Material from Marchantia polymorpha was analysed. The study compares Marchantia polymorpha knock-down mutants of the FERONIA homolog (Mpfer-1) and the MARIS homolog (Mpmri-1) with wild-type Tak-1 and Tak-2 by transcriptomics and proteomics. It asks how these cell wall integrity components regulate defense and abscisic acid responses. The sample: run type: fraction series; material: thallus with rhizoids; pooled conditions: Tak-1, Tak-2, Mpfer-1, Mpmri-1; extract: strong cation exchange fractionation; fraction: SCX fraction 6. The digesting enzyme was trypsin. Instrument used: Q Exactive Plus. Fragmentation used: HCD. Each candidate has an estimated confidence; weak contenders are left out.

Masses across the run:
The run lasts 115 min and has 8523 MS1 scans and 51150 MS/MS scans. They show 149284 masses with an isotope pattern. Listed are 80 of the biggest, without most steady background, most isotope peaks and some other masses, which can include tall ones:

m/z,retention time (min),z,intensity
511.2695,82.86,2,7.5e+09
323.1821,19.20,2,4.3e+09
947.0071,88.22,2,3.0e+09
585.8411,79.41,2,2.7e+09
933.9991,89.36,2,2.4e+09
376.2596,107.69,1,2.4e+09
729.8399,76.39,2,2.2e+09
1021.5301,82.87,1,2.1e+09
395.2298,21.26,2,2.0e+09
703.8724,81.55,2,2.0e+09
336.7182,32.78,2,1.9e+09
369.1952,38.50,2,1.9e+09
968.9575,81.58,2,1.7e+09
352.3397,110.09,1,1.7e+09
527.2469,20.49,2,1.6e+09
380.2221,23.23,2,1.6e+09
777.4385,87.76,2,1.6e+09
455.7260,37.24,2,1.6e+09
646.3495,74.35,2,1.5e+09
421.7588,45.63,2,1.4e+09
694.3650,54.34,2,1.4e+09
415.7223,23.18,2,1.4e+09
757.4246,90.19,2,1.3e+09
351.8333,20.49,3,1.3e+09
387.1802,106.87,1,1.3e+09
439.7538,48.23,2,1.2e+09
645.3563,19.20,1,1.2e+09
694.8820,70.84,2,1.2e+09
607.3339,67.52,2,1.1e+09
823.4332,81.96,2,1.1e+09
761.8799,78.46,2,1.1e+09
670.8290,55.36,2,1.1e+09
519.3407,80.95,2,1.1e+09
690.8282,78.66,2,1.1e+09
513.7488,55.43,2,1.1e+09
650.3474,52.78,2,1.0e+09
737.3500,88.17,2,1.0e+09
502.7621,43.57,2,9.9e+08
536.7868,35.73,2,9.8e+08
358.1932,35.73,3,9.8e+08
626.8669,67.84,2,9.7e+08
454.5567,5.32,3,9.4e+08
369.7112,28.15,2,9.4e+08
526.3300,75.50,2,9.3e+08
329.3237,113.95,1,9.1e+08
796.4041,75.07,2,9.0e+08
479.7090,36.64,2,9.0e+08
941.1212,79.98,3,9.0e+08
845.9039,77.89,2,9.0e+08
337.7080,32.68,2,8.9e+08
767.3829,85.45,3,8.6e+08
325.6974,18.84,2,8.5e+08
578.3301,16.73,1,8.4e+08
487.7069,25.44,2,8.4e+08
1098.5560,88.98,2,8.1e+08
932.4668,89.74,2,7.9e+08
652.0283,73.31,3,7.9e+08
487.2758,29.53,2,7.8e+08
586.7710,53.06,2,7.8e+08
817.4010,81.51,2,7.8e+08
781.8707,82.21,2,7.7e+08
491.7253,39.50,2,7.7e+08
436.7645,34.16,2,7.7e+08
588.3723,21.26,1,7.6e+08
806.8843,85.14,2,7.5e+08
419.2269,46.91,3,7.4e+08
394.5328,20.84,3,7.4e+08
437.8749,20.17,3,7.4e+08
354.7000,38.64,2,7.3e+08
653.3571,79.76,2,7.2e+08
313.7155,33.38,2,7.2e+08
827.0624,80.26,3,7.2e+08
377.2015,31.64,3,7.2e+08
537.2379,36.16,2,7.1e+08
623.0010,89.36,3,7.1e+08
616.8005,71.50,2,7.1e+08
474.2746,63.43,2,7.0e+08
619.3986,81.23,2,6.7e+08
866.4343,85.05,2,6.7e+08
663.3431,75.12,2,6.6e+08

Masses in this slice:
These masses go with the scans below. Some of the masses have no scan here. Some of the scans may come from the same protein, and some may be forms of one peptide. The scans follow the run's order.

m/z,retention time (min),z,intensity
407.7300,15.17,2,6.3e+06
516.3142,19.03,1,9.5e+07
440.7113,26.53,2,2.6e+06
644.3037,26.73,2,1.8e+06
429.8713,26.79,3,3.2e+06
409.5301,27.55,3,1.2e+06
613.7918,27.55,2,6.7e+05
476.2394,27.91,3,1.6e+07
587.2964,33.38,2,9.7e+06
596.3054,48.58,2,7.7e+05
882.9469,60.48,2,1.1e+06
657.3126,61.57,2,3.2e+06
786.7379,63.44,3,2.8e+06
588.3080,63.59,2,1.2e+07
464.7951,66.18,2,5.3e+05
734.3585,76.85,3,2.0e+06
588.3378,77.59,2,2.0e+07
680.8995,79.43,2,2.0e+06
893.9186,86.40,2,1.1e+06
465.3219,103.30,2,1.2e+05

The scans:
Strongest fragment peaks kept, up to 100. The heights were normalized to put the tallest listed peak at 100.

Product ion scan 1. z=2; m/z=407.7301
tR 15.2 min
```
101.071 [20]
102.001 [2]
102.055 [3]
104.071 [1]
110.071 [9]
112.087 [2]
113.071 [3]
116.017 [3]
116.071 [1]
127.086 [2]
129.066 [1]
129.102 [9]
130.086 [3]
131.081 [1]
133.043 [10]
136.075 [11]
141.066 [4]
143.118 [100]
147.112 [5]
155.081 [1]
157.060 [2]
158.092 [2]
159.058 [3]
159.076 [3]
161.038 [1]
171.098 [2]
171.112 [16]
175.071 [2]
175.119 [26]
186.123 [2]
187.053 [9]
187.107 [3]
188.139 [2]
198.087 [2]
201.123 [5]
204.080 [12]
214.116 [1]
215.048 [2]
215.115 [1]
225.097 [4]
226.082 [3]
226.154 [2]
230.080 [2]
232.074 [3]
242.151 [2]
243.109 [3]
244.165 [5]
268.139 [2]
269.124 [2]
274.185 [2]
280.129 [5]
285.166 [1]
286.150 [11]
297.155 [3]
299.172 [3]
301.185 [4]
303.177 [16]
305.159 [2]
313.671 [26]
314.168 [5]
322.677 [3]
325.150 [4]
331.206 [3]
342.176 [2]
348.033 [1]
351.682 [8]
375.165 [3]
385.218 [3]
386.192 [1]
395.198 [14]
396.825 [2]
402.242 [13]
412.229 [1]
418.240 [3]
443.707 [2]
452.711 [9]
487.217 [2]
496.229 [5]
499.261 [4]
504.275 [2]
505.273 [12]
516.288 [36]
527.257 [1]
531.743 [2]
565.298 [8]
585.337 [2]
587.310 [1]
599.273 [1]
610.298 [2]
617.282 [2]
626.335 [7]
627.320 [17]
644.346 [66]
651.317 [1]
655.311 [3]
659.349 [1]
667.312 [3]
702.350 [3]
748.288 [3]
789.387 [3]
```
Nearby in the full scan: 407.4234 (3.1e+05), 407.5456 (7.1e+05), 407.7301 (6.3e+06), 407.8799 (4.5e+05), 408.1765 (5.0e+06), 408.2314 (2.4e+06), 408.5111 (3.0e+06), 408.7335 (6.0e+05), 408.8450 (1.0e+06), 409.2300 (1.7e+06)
Assignment: GIQNVQR
ID confidence: 0.98
Protein: Uncharacterized protein (AXG93_2015s1320, A0A176W429)
Ions assigned: y1 +R (175.119), y2 +Q (303.177), y3 +V (402.242), y4 +N (516.288), y5 +Q (644.346), y5^2 (322.677), b2 +GI (171.112), b3 +Q (299.172), y1-NH3 (158.092), y2-H2O (285.166), y2-NH3 (286.150), y3-NH3 (385.218), y4-NH3 (499.261), y5-NH3 (627.320), a2 (143.118), int(NV-CO) (186.123), int(NV) (214.116), int(QN-CO) (215.115), int(IQ) (242.151), int(QN) (243.109), int(QNV) (342.176), Imm-Q (101.071), Imm-R-NH3 (112.087)

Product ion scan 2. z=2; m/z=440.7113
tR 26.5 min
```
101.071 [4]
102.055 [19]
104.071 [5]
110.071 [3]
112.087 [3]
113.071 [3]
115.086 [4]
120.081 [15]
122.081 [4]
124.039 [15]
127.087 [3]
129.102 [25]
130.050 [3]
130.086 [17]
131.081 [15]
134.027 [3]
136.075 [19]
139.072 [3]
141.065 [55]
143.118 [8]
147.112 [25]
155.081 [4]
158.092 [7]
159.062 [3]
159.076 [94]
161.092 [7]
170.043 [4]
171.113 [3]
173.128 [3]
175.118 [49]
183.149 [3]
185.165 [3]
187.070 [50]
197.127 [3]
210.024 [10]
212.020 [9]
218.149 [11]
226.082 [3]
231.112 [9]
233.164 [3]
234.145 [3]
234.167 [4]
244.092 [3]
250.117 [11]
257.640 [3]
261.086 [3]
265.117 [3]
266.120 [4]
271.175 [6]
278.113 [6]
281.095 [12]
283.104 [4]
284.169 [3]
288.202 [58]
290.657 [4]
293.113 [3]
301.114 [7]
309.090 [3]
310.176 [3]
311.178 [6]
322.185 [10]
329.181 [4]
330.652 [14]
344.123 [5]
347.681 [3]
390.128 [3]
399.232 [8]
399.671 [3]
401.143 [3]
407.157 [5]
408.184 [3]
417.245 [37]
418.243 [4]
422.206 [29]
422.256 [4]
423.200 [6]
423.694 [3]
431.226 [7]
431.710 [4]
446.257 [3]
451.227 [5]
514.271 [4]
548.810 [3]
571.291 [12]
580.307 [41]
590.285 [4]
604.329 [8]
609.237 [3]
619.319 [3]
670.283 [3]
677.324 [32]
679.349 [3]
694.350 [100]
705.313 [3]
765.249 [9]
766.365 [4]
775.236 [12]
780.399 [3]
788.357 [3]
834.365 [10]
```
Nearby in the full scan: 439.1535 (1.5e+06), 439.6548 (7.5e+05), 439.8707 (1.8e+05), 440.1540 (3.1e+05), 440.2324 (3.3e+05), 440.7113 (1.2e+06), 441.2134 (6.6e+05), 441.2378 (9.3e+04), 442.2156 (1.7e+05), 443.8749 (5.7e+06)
Assignment: GENYEIR
ID confidence: 0.98
Protein: SOUL heme-binding protein (Mp_6g15510, A0AAF6BSD3)
Ions assigned: y1 +R (175.118), y2 +I (288.202), y3 +E (417.245), y4 +Y (580.307), y4^2 (290.657), y5 +N (694.350), y5^2 (347.681), b2 +GE (187.070), b3 +N (301.114), y1-NH3 (158.092), y2-NH3 (271.175), y3-H2O (399.232), y5-NH3 (677.324), b3-H2O (283.104), a2 (159.076), int(EN-H2O) (226.082), int(EN) (244.092), int(NY-CO) (250.117), int(YE-CO) (265.117), int(NY) (278.113), int(YE) (293.113), int(ENY) (407.157), Imm-E (102.055), Imm-R-NH3 (112.087), Imm-Y (136.075)

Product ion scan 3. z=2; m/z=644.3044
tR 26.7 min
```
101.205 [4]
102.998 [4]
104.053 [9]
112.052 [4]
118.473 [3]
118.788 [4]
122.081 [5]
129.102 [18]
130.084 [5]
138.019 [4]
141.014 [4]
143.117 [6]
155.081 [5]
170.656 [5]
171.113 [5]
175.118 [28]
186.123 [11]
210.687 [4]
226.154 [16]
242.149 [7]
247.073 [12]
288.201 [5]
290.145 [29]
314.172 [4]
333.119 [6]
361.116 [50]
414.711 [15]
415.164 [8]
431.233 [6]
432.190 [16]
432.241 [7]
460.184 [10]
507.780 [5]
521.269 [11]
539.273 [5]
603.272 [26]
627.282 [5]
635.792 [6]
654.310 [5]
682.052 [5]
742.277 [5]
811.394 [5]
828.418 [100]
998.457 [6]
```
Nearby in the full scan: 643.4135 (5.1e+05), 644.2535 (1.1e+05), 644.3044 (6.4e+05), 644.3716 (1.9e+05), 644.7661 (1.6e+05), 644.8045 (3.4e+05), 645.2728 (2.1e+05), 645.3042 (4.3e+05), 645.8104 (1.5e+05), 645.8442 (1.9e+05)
Assignment: MDNVPKPTDDR
ID confidence: 0.99
Protein: SOUL heme-binding protein (Mp_6g15510, A0AAF6BSD3)
Ions assigned: y1 +R (175.118), y2 +D (290.145), y5 +PTD (603.272), y7 +PK (828.418), y7^2 (414.711), y9^2 +NV (521.269), b2 +MD (247.073), b3 +N (361.116), b4 +V (460.184), b9 (998.457), y7-NH3 (811.394), a3 (333.119), a4 (432.190), precursor-NH3^2 (635.792), int(PK) (226.154), int(PKPTDD) (654.310), Imm-M (104.053)

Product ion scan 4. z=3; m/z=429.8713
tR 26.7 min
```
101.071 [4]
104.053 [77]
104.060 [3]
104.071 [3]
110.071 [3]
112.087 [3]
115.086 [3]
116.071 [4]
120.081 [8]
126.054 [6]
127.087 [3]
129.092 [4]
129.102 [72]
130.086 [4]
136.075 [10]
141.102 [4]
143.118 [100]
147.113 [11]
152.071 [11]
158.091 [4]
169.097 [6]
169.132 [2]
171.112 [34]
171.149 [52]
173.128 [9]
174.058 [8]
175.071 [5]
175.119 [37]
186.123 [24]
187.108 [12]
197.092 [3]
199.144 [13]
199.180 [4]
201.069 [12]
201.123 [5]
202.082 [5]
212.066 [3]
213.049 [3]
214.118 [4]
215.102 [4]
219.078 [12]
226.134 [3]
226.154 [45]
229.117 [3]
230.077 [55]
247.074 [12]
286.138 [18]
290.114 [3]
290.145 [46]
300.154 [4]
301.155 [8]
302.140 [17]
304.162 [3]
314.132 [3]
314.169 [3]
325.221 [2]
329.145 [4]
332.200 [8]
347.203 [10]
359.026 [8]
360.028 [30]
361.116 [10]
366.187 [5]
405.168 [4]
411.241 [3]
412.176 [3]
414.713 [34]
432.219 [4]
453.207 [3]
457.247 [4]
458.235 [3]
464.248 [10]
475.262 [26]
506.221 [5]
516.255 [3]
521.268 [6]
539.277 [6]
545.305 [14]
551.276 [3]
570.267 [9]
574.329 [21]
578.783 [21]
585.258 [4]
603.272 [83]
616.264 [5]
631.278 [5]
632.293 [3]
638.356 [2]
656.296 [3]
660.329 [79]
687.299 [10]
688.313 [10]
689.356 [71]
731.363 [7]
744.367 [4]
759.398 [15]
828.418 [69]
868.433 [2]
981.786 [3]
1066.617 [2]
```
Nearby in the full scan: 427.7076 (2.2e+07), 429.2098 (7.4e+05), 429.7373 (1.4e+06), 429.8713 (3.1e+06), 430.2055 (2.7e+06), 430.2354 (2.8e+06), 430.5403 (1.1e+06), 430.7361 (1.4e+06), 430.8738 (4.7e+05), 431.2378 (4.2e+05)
The same neutral mass as scan 3, at another charge and at about the same time. The peaks in common include scan 3's b2, b3, y1, y2, y5, y7, y7^2 and y9^2.
Assignment: MDNVPKPTDDR
ID confidence: 0.99
Protein: SOUL heme-binding protein (Mp_6g15510, A0AAF6BSD3)
Ions assigned: y1 +R (175.119), y2 +D (290.145), y3 +D (405.168), y4 +T (506.221), y5 +P (603.272), y5^2 (302.140), y6 +K (731.363), y6^2 (366.187), y7 +P (828.418), y7^2 (414.713), y8^2 +V (464.248), y9^2 +N (521.268), y10^2 +D (578.783), b2 +MD (247.074), b3 +N (361.116), y1-NH3 (158.091), y5-H2O (585.258), y10-NH3^2 (570.267), a2 (219.078), int(PTD) (314.132), int(VPK) (325.221), int(DNV) (329.145), int(PKPTD) (539.277), Imm-M (104.053), Imm-R-NH3 (112.087)

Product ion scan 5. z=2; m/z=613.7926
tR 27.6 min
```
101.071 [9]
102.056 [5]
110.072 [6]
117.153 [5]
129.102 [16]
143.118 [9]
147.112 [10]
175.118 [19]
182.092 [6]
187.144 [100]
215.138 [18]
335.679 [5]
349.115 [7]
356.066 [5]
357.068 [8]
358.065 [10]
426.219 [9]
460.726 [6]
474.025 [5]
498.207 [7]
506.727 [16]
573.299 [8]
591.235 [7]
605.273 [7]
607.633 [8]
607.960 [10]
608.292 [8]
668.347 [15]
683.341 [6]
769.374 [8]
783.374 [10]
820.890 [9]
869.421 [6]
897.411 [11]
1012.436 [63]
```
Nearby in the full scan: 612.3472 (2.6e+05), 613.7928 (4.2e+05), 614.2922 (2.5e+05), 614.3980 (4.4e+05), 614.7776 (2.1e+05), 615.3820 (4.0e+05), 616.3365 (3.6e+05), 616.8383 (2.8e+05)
Assignment: TIDNDLENHR
ID confidence: 0.99
Protein: Uncharacterized protein (AXG93_392s1460, A0A176WQA8)
Ions assigned: y1 +R (175.118), y3 +NH (426.219), y5 +LE (668.347), y6 +D (783.374), y7 +N (897.411), y8 +D (1012.436), y8^2 (506.727), b2 +TI (215.138), y8-NH3^2 (498.207), a2 (187.144), precursor-NH3^2 (605.273), Imm-E (102.056), Imm-H (110.072)

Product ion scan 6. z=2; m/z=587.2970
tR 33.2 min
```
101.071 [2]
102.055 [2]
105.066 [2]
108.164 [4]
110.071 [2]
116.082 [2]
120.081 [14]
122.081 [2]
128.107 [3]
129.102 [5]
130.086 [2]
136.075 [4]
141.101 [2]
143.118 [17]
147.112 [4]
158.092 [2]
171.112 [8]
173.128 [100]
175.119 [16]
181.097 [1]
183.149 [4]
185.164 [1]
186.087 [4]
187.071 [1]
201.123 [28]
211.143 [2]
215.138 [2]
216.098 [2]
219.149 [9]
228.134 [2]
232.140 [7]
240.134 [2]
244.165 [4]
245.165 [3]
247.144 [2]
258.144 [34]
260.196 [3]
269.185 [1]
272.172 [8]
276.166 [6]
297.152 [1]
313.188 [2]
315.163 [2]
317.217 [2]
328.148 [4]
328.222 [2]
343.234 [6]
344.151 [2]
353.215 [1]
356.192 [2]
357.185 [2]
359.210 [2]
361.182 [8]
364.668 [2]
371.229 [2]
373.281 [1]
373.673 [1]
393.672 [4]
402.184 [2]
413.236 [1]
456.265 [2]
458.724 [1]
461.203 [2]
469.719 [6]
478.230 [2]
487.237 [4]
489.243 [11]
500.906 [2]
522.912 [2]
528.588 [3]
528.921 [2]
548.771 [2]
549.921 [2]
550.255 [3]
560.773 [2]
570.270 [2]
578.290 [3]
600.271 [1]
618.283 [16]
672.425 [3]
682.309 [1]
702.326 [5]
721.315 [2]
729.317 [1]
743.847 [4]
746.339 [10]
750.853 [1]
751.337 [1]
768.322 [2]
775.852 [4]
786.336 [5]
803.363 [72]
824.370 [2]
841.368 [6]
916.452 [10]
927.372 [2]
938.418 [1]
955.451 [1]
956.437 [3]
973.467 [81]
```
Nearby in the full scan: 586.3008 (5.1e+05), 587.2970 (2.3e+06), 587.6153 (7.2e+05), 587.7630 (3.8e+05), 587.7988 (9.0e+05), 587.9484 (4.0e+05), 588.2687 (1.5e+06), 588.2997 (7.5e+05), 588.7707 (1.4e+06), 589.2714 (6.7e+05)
Assignment: SIGLGQEQGER
ID confidence: 0.99
Protein: Uncharacterized protein (AXG93_2015s1320, A0A176W429)
Ions assigned: y1 +R (175.119), y3 +GE (361.182), y4 +Q (489.243), y5 +E (618.283), y6 +Q (746.339), y6^2 (373.673), y7 +G (803.363), y7^2 (402.184), y8 +L (916.452), y8^2 (458.724), y9 +G (973.467), y9^2 (487.237), b2 +SI (201.123), b3 +G (258.144), b4 +L (371.229), y1-NH3 (158.092), y5-H2O (600.271), y6-NH3 (729.317), y6-H2O^2 (364.668), y7-NH3 (786.336), y7-NH3^2 (393.672), y9-H2O (955.451), y9-NH3 (956.437), y9-H2O^2 (478.230), b3-H2O (240.134), b4-H2O (353.215), a2 (173.128), a4 (343.234), precursor-H2O^2 (578.290), int(IG-CO) (143.118), int(IG) (171.112), int(GQ) (186.087), int(GE) (187.071), int(GLG) (228.134), int(GLGQ) (356.192), Imm-Q (101.071), Imm-E (102.055)

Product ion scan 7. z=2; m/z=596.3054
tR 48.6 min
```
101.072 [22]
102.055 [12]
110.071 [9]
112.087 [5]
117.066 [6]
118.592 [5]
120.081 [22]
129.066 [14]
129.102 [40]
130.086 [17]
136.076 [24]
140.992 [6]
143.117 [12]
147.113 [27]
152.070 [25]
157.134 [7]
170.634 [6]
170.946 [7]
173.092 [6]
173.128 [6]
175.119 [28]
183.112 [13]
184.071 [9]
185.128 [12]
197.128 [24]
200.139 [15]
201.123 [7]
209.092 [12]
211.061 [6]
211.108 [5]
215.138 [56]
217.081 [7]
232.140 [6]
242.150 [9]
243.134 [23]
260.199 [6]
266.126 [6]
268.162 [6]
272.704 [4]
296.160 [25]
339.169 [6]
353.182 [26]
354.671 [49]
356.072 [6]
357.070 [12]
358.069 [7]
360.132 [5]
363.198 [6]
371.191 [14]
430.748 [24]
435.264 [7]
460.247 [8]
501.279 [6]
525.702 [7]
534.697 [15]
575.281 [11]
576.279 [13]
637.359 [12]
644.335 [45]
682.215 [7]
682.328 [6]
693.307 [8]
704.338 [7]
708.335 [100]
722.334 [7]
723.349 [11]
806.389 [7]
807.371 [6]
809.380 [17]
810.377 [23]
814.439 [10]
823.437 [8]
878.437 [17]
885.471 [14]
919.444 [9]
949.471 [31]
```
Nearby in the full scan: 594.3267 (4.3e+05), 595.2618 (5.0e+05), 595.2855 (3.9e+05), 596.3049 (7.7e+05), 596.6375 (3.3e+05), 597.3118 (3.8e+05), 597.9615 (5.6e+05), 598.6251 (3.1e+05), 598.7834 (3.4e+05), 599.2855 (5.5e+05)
Assignment: EIAGLPM[Oxidation]TTSR
ID confidence: 0.99
Protein: NAD(P)H-quinone oxidoreductase subunit N, chloroplastic (AXG93_2175s1320, A0A176W696)
Ions assigned: y1 +R (175.119), y3 +TS (363.198), y6 +PM[Oxidation]T (708.335), y6^2 (354.671), y8 +GL (878.437), y9 +A (949.471), b2 +EI (243.134), b4 +AG (371.191), y6-CH4SO (644.335), y8-CH4SO (814.439), y9-CH4SO (885.471), b3-H2O (296.160), b4-H2O (353.182), a1 (102.055), a2 (215.138), int(IAG) (242.150), Imm-R-NH3 (112.087)

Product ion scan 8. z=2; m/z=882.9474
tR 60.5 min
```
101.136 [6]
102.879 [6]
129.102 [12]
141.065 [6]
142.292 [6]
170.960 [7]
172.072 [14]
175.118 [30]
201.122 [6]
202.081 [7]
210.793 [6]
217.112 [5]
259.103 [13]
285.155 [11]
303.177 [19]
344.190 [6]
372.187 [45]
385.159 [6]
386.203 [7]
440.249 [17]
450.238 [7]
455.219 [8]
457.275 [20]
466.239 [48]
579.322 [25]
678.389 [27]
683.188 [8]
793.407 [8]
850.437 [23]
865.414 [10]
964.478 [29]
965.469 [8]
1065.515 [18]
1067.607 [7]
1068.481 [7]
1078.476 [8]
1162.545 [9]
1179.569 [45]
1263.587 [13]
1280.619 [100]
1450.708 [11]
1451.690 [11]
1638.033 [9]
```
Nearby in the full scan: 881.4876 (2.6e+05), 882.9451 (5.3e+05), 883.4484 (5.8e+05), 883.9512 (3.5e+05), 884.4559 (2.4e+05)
Assignment: LSNGITNTNGDVIYQR
ID confidence: 0.99
Protein: Folylpolyglutamate synthase (Mp_5g23700, A0AAF6BLK3)
Ions assigned: y1 +R (175.118), y2 +Q (303.177), y3 +Y (466.239), y4 +I (579.322), y5 +V (678.389), y7 +GD (850.437), y8 +N (964.478), y9 +T (1065.515), y10 +N (1179.569), y11 +T (1280.619), y13 +GI (1450.708), b2 +LS (201.122), b4 +NG (372.187), y10-NH3 (1162.545), y11-NH3 (1263.587), a4 (344.190), int(NG) (172.072), int(SN) (202.081), int(SNG) (259.103), int(NGI) (285.155), int(NGIT) (386.203)

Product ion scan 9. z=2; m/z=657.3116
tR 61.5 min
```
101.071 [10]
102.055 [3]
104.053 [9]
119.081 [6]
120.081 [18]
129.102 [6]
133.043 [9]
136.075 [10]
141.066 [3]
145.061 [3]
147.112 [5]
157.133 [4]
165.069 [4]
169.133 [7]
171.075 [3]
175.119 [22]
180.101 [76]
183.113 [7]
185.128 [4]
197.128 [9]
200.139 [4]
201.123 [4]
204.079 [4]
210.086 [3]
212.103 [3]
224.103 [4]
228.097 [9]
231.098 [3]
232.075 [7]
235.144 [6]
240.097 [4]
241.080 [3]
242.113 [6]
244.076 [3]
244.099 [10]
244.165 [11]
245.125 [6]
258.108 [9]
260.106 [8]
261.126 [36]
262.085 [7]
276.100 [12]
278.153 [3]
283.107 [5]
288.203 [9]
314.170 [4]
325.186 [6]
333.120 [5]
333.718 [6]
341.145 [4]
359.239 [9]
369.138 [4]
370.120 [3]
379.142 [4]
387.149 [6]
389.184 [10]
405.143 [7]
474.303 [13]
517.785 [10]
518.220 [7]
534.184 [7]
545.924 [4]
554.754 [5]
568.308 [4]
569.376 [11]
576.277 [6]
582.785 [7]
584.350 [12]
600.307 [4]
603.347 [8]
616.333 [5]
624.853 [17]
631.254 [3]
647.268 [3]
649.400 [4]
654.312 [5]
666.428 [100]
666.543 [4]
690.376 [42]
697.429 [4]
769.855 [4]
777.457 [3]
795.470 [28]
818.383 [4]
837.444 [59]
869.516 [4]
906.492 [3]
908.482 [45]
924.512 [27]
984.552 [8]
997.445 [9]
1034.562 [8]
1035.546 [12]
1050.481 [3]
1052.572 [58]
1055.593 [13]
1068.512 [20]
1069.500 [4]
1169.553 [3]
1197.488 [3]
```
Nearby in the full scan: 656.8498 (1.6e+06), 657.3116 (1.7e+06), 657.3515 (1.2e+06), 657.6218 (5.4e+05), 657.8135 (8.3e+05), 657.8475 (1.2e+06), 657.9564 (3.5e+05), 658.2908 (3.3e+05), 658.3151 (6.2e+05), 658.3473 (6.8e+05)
Assignment: GSTC[Carbamidomethyl]AFSESVLR
ID confidence: 0.99
Protein: Folylpolyglutamate synthase (Mp_5g23700, A0AAF6BLK3)
Ions assigned: y1 +R (175.119), y2 +L (288.203), y4 +SV (474.303), y5 +E (603.347), y6 +S (690.376), y7 +F (837.444), y8 +A (908.482), y9 +C[Carbamidomethyl] (1068.512), y10 +T (1169.553), b2 +GS (145.061), y10-H2O^2 (576.277), b3-H2O (228.097), int(TC[Carbamidomethyl]A) (333.120), int(C[Carbamidomethyl]AF) (379.142), Imm-E (102.055), Imm-F (120.081), Imm-C(cam) (133.043)
Probably co-isolated: IM[Oxidation]QEEPPLALR [z=2] - b2 (261.126), y3 (359.239), b3 (389.184), y5 (569.376), b5 (647.268), y6 (666.428), y7 (795.470), y8 (924.512), y9 (1052.572)

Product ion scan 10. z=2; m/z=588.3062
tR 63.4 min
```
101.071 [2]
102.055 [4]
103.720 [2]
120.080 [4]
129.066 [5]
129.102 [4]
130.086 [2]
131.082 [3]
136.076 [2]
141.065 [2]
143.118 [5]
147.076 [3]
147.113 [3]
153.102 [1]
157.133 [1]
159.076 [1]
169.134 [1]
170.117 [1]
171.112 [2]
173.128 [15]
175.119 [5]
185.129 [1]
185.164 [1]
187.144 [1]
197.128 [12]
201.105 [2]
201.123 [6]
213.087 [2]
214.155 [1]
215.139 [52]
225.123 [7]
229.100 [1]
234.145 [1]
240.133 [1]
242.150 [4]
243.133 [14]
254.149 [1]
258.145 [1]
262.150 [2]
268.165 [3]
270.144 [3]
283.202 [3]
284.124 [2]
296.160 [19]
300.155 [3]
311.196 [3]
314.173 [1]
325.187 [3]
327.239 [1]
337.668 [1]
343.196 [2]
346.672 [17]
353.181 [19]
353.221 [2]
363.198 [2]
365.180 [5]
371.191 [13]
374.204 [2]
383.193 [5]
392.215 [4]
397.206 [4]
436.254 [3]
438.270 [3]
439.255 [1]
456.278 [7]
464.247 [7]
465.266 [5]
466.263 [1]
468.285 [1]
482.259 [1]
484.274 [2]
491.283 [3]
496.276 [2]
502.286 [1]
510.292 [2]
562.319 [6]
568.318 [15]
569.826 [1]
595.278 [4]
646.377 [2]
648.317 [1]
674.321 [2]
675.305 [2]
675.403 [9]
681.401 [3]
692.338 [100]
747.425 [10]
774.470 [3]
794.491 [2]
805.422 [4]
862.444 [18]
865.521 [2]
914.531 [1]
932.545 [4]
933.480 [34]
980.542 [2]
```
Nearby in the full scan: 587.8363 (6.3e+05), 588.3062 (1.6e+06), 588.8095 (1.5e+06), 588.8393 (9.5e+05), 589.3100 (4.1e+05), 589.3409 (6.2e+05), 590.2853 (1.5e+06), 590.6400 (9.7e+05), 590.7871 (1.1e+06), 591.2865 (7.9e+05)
Relative to scan 7, this peptide measures about 16.00 Da lighter. Recurring here: that scan's b2, b4, y1 and y3. Moved by the same mass, divided by the ion's charge: scan 7's y6 to 692.338, y6^2 to 346.672, y8 to 862.444, y9 to 933.480.
Assignment: EIAGLPMTTSR
ID confidence: 0.99
Protein: NAD(P)H-quinone oxidoreductase subunit N, chloroplastic (AXG93_2175s1320, A0A176W696)
Ions assigned: y1 +R (175.119), y2 +S (262.150), y3 +T (363.198), y4 +T (464.247), y6 +PM (692.338), y6^2 (346.672), y7 +L (805.422), y8 +G (862.444), y9 +A (933.480), b2 +EI (243.133), b3 +A (314.173), b4 +G (371.191), b5 +L (484.274), y6-H2O (674.321), y6-NH3 (675.305), y6-H2O^2 (337.668), b2-H2O (225.123), b3-H2O (296.160), b4-H2O (353.181), b5-H2O (466.263), a1 (102.055), a2 (215.139), a4 (343.196), a5 (456.278), int(AG-CO) (101.071), int(AG) (129.066), int(GL-CO) (143.118), int(IA-CO) (157.133), int(GL) (171.112), int(IA) (185.129), int(PM-CO) (201.105), int(PM) (229.100), int(IAG) (242.150), int(GLP) (268.165)
Probably co-isolated: VPDALIPPAGAR [z=2] - b2 (197.128), b4 (383.193), b5 (496.276), y6 (568.318), y7 (681.401), y8 (794.491), y9 (865.521)

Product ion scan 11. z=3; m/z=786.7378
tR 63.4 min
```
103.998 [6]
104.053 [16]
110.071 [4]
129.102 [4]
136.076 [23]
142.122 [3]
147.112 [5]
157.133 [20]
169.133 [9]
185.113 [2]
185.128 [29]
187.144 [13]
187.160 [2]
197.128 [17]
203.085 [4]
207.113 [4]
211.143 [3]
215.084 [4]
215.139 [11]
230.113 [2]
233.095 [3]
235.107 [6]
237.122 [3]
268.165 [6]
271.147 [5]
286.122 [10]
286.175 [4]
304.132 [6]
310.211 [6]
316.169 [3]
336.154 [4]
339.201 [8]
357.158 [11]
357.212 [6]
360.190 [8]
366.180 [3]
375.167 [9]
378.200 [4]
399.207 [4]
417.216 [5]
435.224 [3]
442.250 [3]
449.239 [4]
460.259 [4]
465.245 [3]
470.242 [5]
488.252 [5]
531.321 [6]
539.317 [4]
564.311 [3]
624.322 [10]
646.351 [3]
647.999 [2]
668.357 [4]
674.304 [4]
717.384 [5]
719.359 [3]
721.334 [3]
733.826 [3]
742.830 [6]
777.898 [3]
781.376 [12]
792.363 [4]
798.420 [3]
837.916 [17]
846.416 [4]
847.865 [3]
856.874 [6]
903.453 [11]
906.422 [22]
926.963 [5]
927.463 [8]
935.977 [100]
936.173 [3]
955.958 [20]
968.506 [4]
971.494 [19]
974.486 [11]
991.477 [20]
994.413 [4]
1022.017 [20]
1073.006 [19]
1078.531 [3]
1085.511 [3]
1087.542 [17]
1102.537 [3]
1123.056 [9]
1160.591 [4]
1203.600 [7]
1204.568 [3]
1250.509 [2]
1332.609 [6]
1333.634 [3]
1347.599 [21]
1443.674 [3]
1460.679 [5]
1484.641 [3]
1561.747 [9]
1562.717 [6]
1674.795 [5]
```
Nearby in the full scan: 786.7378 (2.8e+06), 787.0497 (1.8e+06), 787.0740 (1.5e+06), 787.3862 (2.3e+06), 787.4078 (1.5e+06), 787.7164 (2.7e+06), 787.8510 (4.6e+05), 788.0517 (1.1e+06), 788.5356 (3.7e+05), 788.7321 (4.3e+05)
Assignment: IAMTAPVITQETQAGEADQQKK
ID confidence: 0.99
Protein: SOUL heme-binding protein (Mp_6g15510, A0AAF6BSD3)
Ions assigned: y1 +K (147.112), y4 +QQK (531.321), y5 +D (646.351), y6 +A (717.384), y7 +E (846.416), y8 +G (903.453), y9 +A (974.486), y10 +Q (1102.537), y11 +T (1203.600), y13 +QE (1460.679), y14 +T (1561.747), y14^2 (781.376), y15^2 +I (837.916), y17^2 +PV (935.977), y18^2 +A (971.494), y19^2 +T (1022.017), y20^2 +M (1087.542), y21^2 +A (1123.056), b2 +IA (185.128), b3 +M (316.169), b4 +T (417.216), b5 +A (488.252), y1-H2O (129.102), y10-NH3 (1085.511), y13-NH3 (1443.674), y17-H2O^2 (926.963), y17-NH3^2 (927.463), y20-H2O^2 (1078.531), b4-H2O (399.207), b5-H2O (470.242), a2 (157.133), a5 (460.259), int(PV-CO) (169.133), int(PV) (197.128), int(AM) (203.085), int(MT-H2O) (215.084), int(TQ) (230.113), int(MT) (233.095), int(APV) (268.165), int(AMT-H2O) (286.122), int(AMT) (304.132), int(PVI) (310.211), int(AMTA) (375.167), int(PVITQ) (539.317), int(PVITQE) (668.357), Imm-M (104.053)
Probably co-isolated: LTYAVVEVHPNAATGDEASESAK [z=3] - b2 (215.139), b3 (378.200), b4 (449.239), y7 (721.334), y14 (1347.599)

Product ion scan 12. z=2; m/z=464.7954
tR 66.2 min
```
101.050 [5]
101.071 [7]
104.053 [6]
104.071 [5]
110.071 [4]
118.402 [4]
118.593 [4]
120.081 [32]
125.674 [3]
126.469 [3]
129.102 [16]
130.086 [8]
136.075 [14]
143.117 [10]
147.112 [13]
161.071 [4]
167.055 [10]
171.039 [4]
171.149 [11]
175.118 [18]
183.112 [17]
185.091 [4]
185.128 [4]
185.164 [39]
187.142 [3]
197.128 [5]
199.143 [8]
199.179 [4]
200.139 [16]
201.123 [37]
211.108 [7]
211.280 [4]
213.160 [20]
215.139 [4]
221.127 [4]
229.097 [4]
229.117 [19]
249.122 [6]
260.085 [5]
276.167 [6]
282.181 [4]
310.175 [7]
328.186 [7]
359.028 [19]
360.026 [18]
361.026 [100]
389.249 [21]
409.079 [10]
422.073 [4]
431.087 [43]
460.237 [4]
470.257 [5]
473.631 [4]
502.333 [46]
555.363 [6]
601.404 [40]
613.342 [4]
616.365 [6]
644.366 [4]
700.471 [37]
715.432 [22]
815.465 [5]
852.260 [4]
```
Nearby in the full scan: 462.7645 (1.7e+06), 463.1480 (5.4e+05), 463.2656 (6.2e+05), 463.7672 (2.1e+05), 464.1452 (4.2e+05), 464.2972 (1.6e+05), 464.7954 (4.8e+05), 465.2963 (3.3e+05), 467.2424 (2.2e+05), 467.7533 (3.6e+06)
Assignment: EVVVLLTR
ID confidence: 0.95
Protein: 1-phosphatidylinositol 4-kinase (AXG93_461s1110, A0A176VDU4)
Ions assigned: y1 +R (175.118), y2 +T (276.167), y3 +L (389.249), y4 +L (502.333), y5 +V (601.404), y6 +V (700.471), b2 +EV (229.117), b3 +V (328.186), b2-H2O (211.108), b3-H2O (310.175), a2 (201.123)

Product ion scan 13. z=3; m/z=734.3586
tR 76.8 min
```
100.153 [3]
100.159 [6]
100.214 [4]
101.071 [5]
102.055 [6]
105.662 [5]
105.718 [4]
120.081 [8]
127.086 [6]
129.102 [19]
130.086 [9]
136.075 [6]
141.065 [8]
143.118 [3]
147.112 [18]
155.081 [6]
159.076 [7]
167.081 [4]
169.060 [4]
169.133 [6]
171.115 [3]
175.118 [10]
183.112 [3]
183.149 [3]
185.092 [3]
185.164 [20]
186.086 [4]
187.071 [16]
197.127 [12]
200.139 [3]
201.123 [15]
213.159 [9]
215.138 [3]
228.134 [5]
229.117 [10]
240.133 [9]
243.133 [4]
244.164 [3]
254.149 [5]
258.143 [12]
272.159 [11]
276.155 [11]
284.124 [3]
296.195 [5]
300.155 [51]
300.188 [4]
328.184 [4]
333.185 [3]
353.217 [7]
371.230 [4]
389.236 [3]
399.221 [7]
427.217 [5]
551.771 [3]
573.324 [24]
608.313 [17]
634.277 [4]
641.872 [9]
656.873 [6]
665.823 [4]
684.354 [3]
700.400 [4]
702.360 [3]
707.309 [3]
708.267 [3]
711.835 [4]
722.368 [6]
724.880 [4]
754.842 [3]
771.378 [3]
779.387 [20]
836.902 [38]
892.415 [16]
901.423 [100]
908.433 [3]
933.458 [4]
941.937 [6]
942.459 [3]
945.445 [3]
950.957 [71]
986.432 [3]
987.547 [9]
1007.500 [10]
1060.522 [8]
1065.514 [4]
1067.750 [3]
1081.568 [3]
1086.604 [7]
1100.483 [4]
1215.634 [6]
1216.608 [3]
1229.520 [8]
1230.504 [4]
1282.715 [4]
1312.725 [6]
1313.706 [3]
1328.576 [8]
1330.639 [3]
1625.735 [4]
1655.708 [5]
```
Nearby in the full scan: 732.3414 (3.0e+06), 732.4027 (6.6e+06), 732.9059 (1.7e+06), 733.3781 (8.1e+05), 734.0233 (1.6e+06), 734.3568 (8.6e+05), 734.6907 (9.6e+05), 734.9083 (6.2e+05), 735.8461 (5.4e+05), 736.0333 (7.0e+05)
Assignment: ADIVEDNLDLRDEEPSLEK with an M+1 precursor
ID confidence: 0.99
Protein: Folylpolyglutamate synthase (Mp_5g23700, A0AAF6BLK3)
Ions assigned: y1 +K (147.112), y2 +E (276.155), y3 +L (389.236), y5 +PS (573.324), y6 +E (702.360), y9^2 +RDE (551.771), y10^2 +L (608.313), y11 +D (1330.639), y11^2 (665.823), y12^2 +L (722.368), y13^2 +N (779.387), y14^2 +D (836.902), y15^2 +E (901.423), y16^2 +V (950.957), y17^2 +I (1007.500), b2 +AD (187.071), b3 +I (300.155), b4 +V (399.221), y1-H2O (129.102), y1-NH3 (130.086), y2-H2O (258.143), y3-H2O (371.230), y6-H2O (684.354), y15-H2O^2 (892.415), b2-H2O (169.060), a2 (159.076), a3 (272.159), int(PS-H2O) (167.081), int(SL-H2O) (183.112), int(PS) (185.092), int(IV-CO) (185.164), int(NL-CO) (200.139), int(SL) (201.123), int(IV) (213.159), int(LE-CO) (215.138), int(NL) (228.134), int(DI) (229.117), int(LE) (243.133), int(DIV) (328.184), int(EPSL) (427.217), Imm-E (102.055)

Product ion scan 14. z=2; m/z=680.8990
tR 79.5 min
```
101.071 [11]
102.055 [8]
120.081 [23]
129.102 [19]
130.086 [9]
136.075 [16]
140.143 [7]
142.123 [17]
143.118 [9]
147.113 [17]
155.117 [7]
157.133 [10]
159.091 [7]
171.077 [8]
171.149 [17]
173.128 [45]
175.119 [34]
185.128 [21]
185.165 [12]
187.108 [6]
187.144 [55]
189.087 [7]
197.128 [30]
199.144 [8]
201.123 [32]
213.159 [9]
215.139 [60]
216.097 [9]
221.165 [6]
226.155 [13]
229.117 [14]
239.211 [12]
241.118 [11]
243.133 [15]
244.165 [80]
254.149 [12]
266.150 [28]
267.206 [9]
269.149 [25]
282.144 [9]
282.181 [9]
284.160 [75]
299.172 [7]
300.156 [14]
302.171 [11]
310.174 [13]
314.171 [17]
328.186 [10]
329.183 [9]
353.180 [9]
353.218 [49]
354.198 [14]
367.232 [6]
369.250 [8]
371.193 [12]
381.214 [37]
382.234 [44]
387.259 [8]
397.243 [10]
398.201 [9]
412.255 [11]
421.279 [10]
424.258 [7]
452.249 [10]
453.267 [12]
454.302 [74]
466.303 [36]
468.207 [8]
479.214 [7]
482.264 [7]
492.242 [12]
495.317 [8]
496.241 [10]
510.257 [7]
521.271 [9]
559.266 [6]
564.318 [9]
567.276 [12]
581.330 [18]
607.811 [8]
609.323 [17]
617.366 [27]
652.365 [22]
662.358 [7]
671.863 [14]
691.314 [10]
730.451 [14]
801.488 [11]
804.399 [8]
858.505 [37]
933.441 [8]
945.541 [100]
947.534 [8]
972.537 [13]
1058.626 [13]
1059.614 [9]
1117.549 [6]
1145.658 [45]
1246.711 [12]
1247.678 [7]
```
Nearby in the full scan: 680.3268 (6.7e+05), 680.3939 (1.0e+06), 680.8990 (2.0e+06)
Assignment: ITSISGALYPLPK with an M+1 precursor
ID confidence: 0.99
Protein: 1-phosphatidylinositol 4-kinase (AXG93_461s1110, A0A176VDU4)
Ions assigned: y1 +K (147.113), y2 +P (244.165), y4 +PL (454.302), y5 +Y (617.366), y6 +L (730.451), y7 +A (801.488), y8 +G (858.505), y9 +S (945.541), y10 +I (1058.626), y11 +S (1145.658), y12 +T (1246.711), b2 +IT (215.139), b3 +S (302.171), y1-H2O (129.102), y1-NH3 (130.086), y2-H2O (226.155), b2-H2O (197.128), b3-H2O (284.160), b4-H2O (397.243), a2 (187.144), int(SGA) (216.097), int(ISGA) (329.183), Imm-Y (136.075)

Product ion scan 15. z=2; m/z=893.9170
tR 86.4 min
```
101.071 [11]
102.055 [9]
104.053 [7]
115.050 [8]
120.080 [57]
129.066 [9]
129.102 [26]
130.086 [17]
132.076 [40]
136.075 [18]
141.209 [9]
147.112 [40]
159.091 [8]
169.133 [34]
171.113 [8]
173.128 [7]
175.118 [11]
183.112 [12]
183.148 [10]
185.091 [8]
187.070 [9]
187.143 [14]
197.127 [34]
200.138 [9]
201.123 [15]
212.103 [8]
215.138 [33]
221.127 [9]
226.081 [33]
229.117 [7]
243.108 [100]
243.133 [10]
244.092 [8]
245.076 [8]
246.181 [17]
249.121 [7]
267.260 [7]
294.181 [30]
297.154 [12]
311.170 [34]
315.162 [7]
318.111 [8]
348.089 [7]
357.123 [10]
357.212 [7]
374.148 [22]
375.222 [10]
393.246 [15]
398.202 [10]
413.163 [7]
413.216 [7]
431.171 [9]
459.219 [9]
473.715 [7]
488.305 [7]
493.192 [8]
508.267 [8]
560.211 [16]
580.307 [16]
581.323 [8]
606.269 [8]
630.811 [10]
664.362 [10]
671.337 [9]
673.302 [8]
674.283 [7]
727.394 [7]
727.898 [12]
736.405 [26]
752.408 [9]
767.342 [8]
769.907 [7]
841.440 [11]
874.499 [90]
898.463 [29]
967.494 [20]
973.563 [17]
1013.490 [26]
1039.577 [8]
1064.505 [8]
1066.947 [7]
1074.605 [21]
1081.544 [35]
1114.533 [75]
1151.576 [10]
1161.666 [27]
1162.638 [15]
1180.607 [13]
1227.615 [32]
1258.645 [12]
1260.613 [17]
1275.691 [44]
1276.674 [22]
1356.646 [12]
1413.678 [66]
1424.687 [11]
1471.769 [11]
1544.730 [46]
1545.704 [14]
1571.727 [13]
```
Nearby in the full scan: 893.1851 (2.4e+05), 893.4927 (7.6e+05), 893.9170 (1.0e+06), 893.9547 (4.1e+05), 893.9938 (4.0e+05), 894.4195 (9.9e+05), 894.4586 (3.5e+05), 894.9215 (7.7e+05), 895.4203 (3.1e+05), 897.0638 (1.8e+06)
Assignment: NQMGEITDGGLYDVFK
ID confidence: 0.99
Protein: 1-phosphatidylinositol 4-kinase (AXG93_461s1110, A0A176VDU4)
Ions assigned: y1 +K (147.112), y2 +F (294.181), y3 +V (393.246), y4 +D (508.267), y5 +Y (671.337), y7 +GL (841.440), y8 +G (898.463), y9 +D (1013.490), y10 +T (1114.533), y11 +I (1227.615), y12 +E (1356.646), y13 +G (1413.678), y14 +M (1544.730), b2 +NQ (243.108), b3 +M (374.148), b4 +G (431.171), b5 +E (560.211), b6 +I (673.302), y1-H2O (129.102), y1-NH3 (130.086), b2-NH3 (226.081), b3-NH3 (357.123), b4-H2O (413.163), int(MGE) (318.111), Imm-Q (101.071), Imm-E (102.055), Imm-M (104.053), Imm-F (120.080), Imm-Y (136.075)

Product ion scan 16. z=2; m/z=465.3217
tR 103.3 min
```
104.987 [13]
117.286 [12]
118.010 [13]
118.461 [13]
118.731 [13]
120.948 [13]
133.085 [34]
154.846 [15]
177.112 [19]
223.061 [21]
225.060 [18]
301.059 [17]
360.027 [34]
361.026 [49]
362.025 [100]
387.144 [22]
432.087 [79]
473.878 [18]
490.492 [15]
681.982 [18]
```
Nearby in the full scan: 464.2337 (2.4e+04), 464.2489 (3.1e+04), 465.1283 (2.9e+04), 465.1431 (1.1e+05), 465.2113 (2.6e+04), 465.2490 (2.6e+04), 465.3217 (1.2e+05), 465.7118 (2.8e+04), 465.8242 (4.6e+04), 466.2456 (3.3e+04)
Assignment: no confident match

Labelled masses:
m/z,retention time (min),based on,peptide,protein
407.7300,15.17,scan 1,GIQNVQR,Uncharacterized protein (A0A176W429)
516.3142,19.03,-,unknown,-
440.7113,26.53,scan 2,GENYEIR,SOUL heme-binding protein (A0AAF6BSD3)
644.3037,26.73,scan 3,MDNVPKPTDDR,SOUL heme-binding protein (A0AAF6BSD3)
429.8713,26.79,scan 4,MDNVPKPTDDR,SOUL heme-binding protein (A0AAF6BSD3)
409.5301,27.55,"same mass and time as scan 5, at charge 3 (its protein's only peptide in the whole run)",TIDNDLENHR,Uncharacterized protein (A0A176WQA8) (rests on one peptide)
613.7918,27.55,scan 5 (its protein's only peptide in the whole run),TIDNDLENHR,Uncharacterized protein (A0A176WQA8) (rests on one peptide)
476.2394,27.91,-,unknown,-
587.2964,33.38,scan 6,SIGLGQEQGER,Uncharacterized protein (A0A176W429)
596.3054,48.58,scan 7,EIAGLPM[Oxidation]TTSR,"NAD(P)H-quinone oxidoreductase subunit N, chloroplastic (A0A176W696)"
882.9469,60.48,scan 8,LSNGITNTNGDVIYQR,Folylpolyglutamate synthase (A0AAF6BLK3)
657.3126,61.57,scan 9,GSTC[Carbamidomethyl]AFSESVLR,Folylpolyglutamate synthase (A0AAF6BLK3)
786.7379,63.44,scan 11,IAMTAPVITQETQAGEADQQKK,SOUL heme-binding protein (A0AAF6BSD3)
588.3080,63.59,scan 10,EIAGLPMTTSR,"NAD(P)H-quinone oxidoreductase subunit N, chloroplastic (A0A176W696)"
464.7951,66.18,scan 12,EVVVLLTR,1-phosphatidylinositol 4-kinase (A0A176VDU4)
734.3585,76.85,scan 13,ADIVEDNLDLRDEEPSLEK with an M+1 precursor,Folylpolyglutamate synthase (A0AAF6BLK3)
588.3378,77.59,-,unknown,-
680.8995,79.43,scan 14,ITSISGALYPLPK with an M+1 precursor,1-phosphatidylinositol 4-kinase (A0A176VDU4)
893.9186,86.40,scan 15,NQMGEITDGGLYDVFK,1-phosphatidylinositol 4-kinase (A0A176VDU4)
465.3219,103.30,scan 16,unknown,-

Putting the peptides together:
- Scans 1 and 6: 2 peptides of Uncharacterized protein (AXG93_2015s1320, A0A176W429). These scans cover residues 137-154 of its 157 residues.
- Scans 2, 3, 4 and 11: 3 peptides of SOUL heme-binding protein (Mp_6g15510, A0AAF6BSD3). These scans cover residues 21-27, 99-120 and 134-144 of its 215 residues.
- Scans 8, 9 and 13: 3 peptides of Folylpolyglutamate synthase (Mp_5g23700, A0AAF6BLK3). These scans cover residues 70-81, 310-328 and 373-388 of its 542 residues.
- Scans 12, 14 and 15: 3 peptides of 1-phosphatidylinositol 4-kinase (AXG93_461s1110, A0A176VDU4). These scans cover residues 611-618, 1733-1745 and 1875-1890 of its 2075 residues.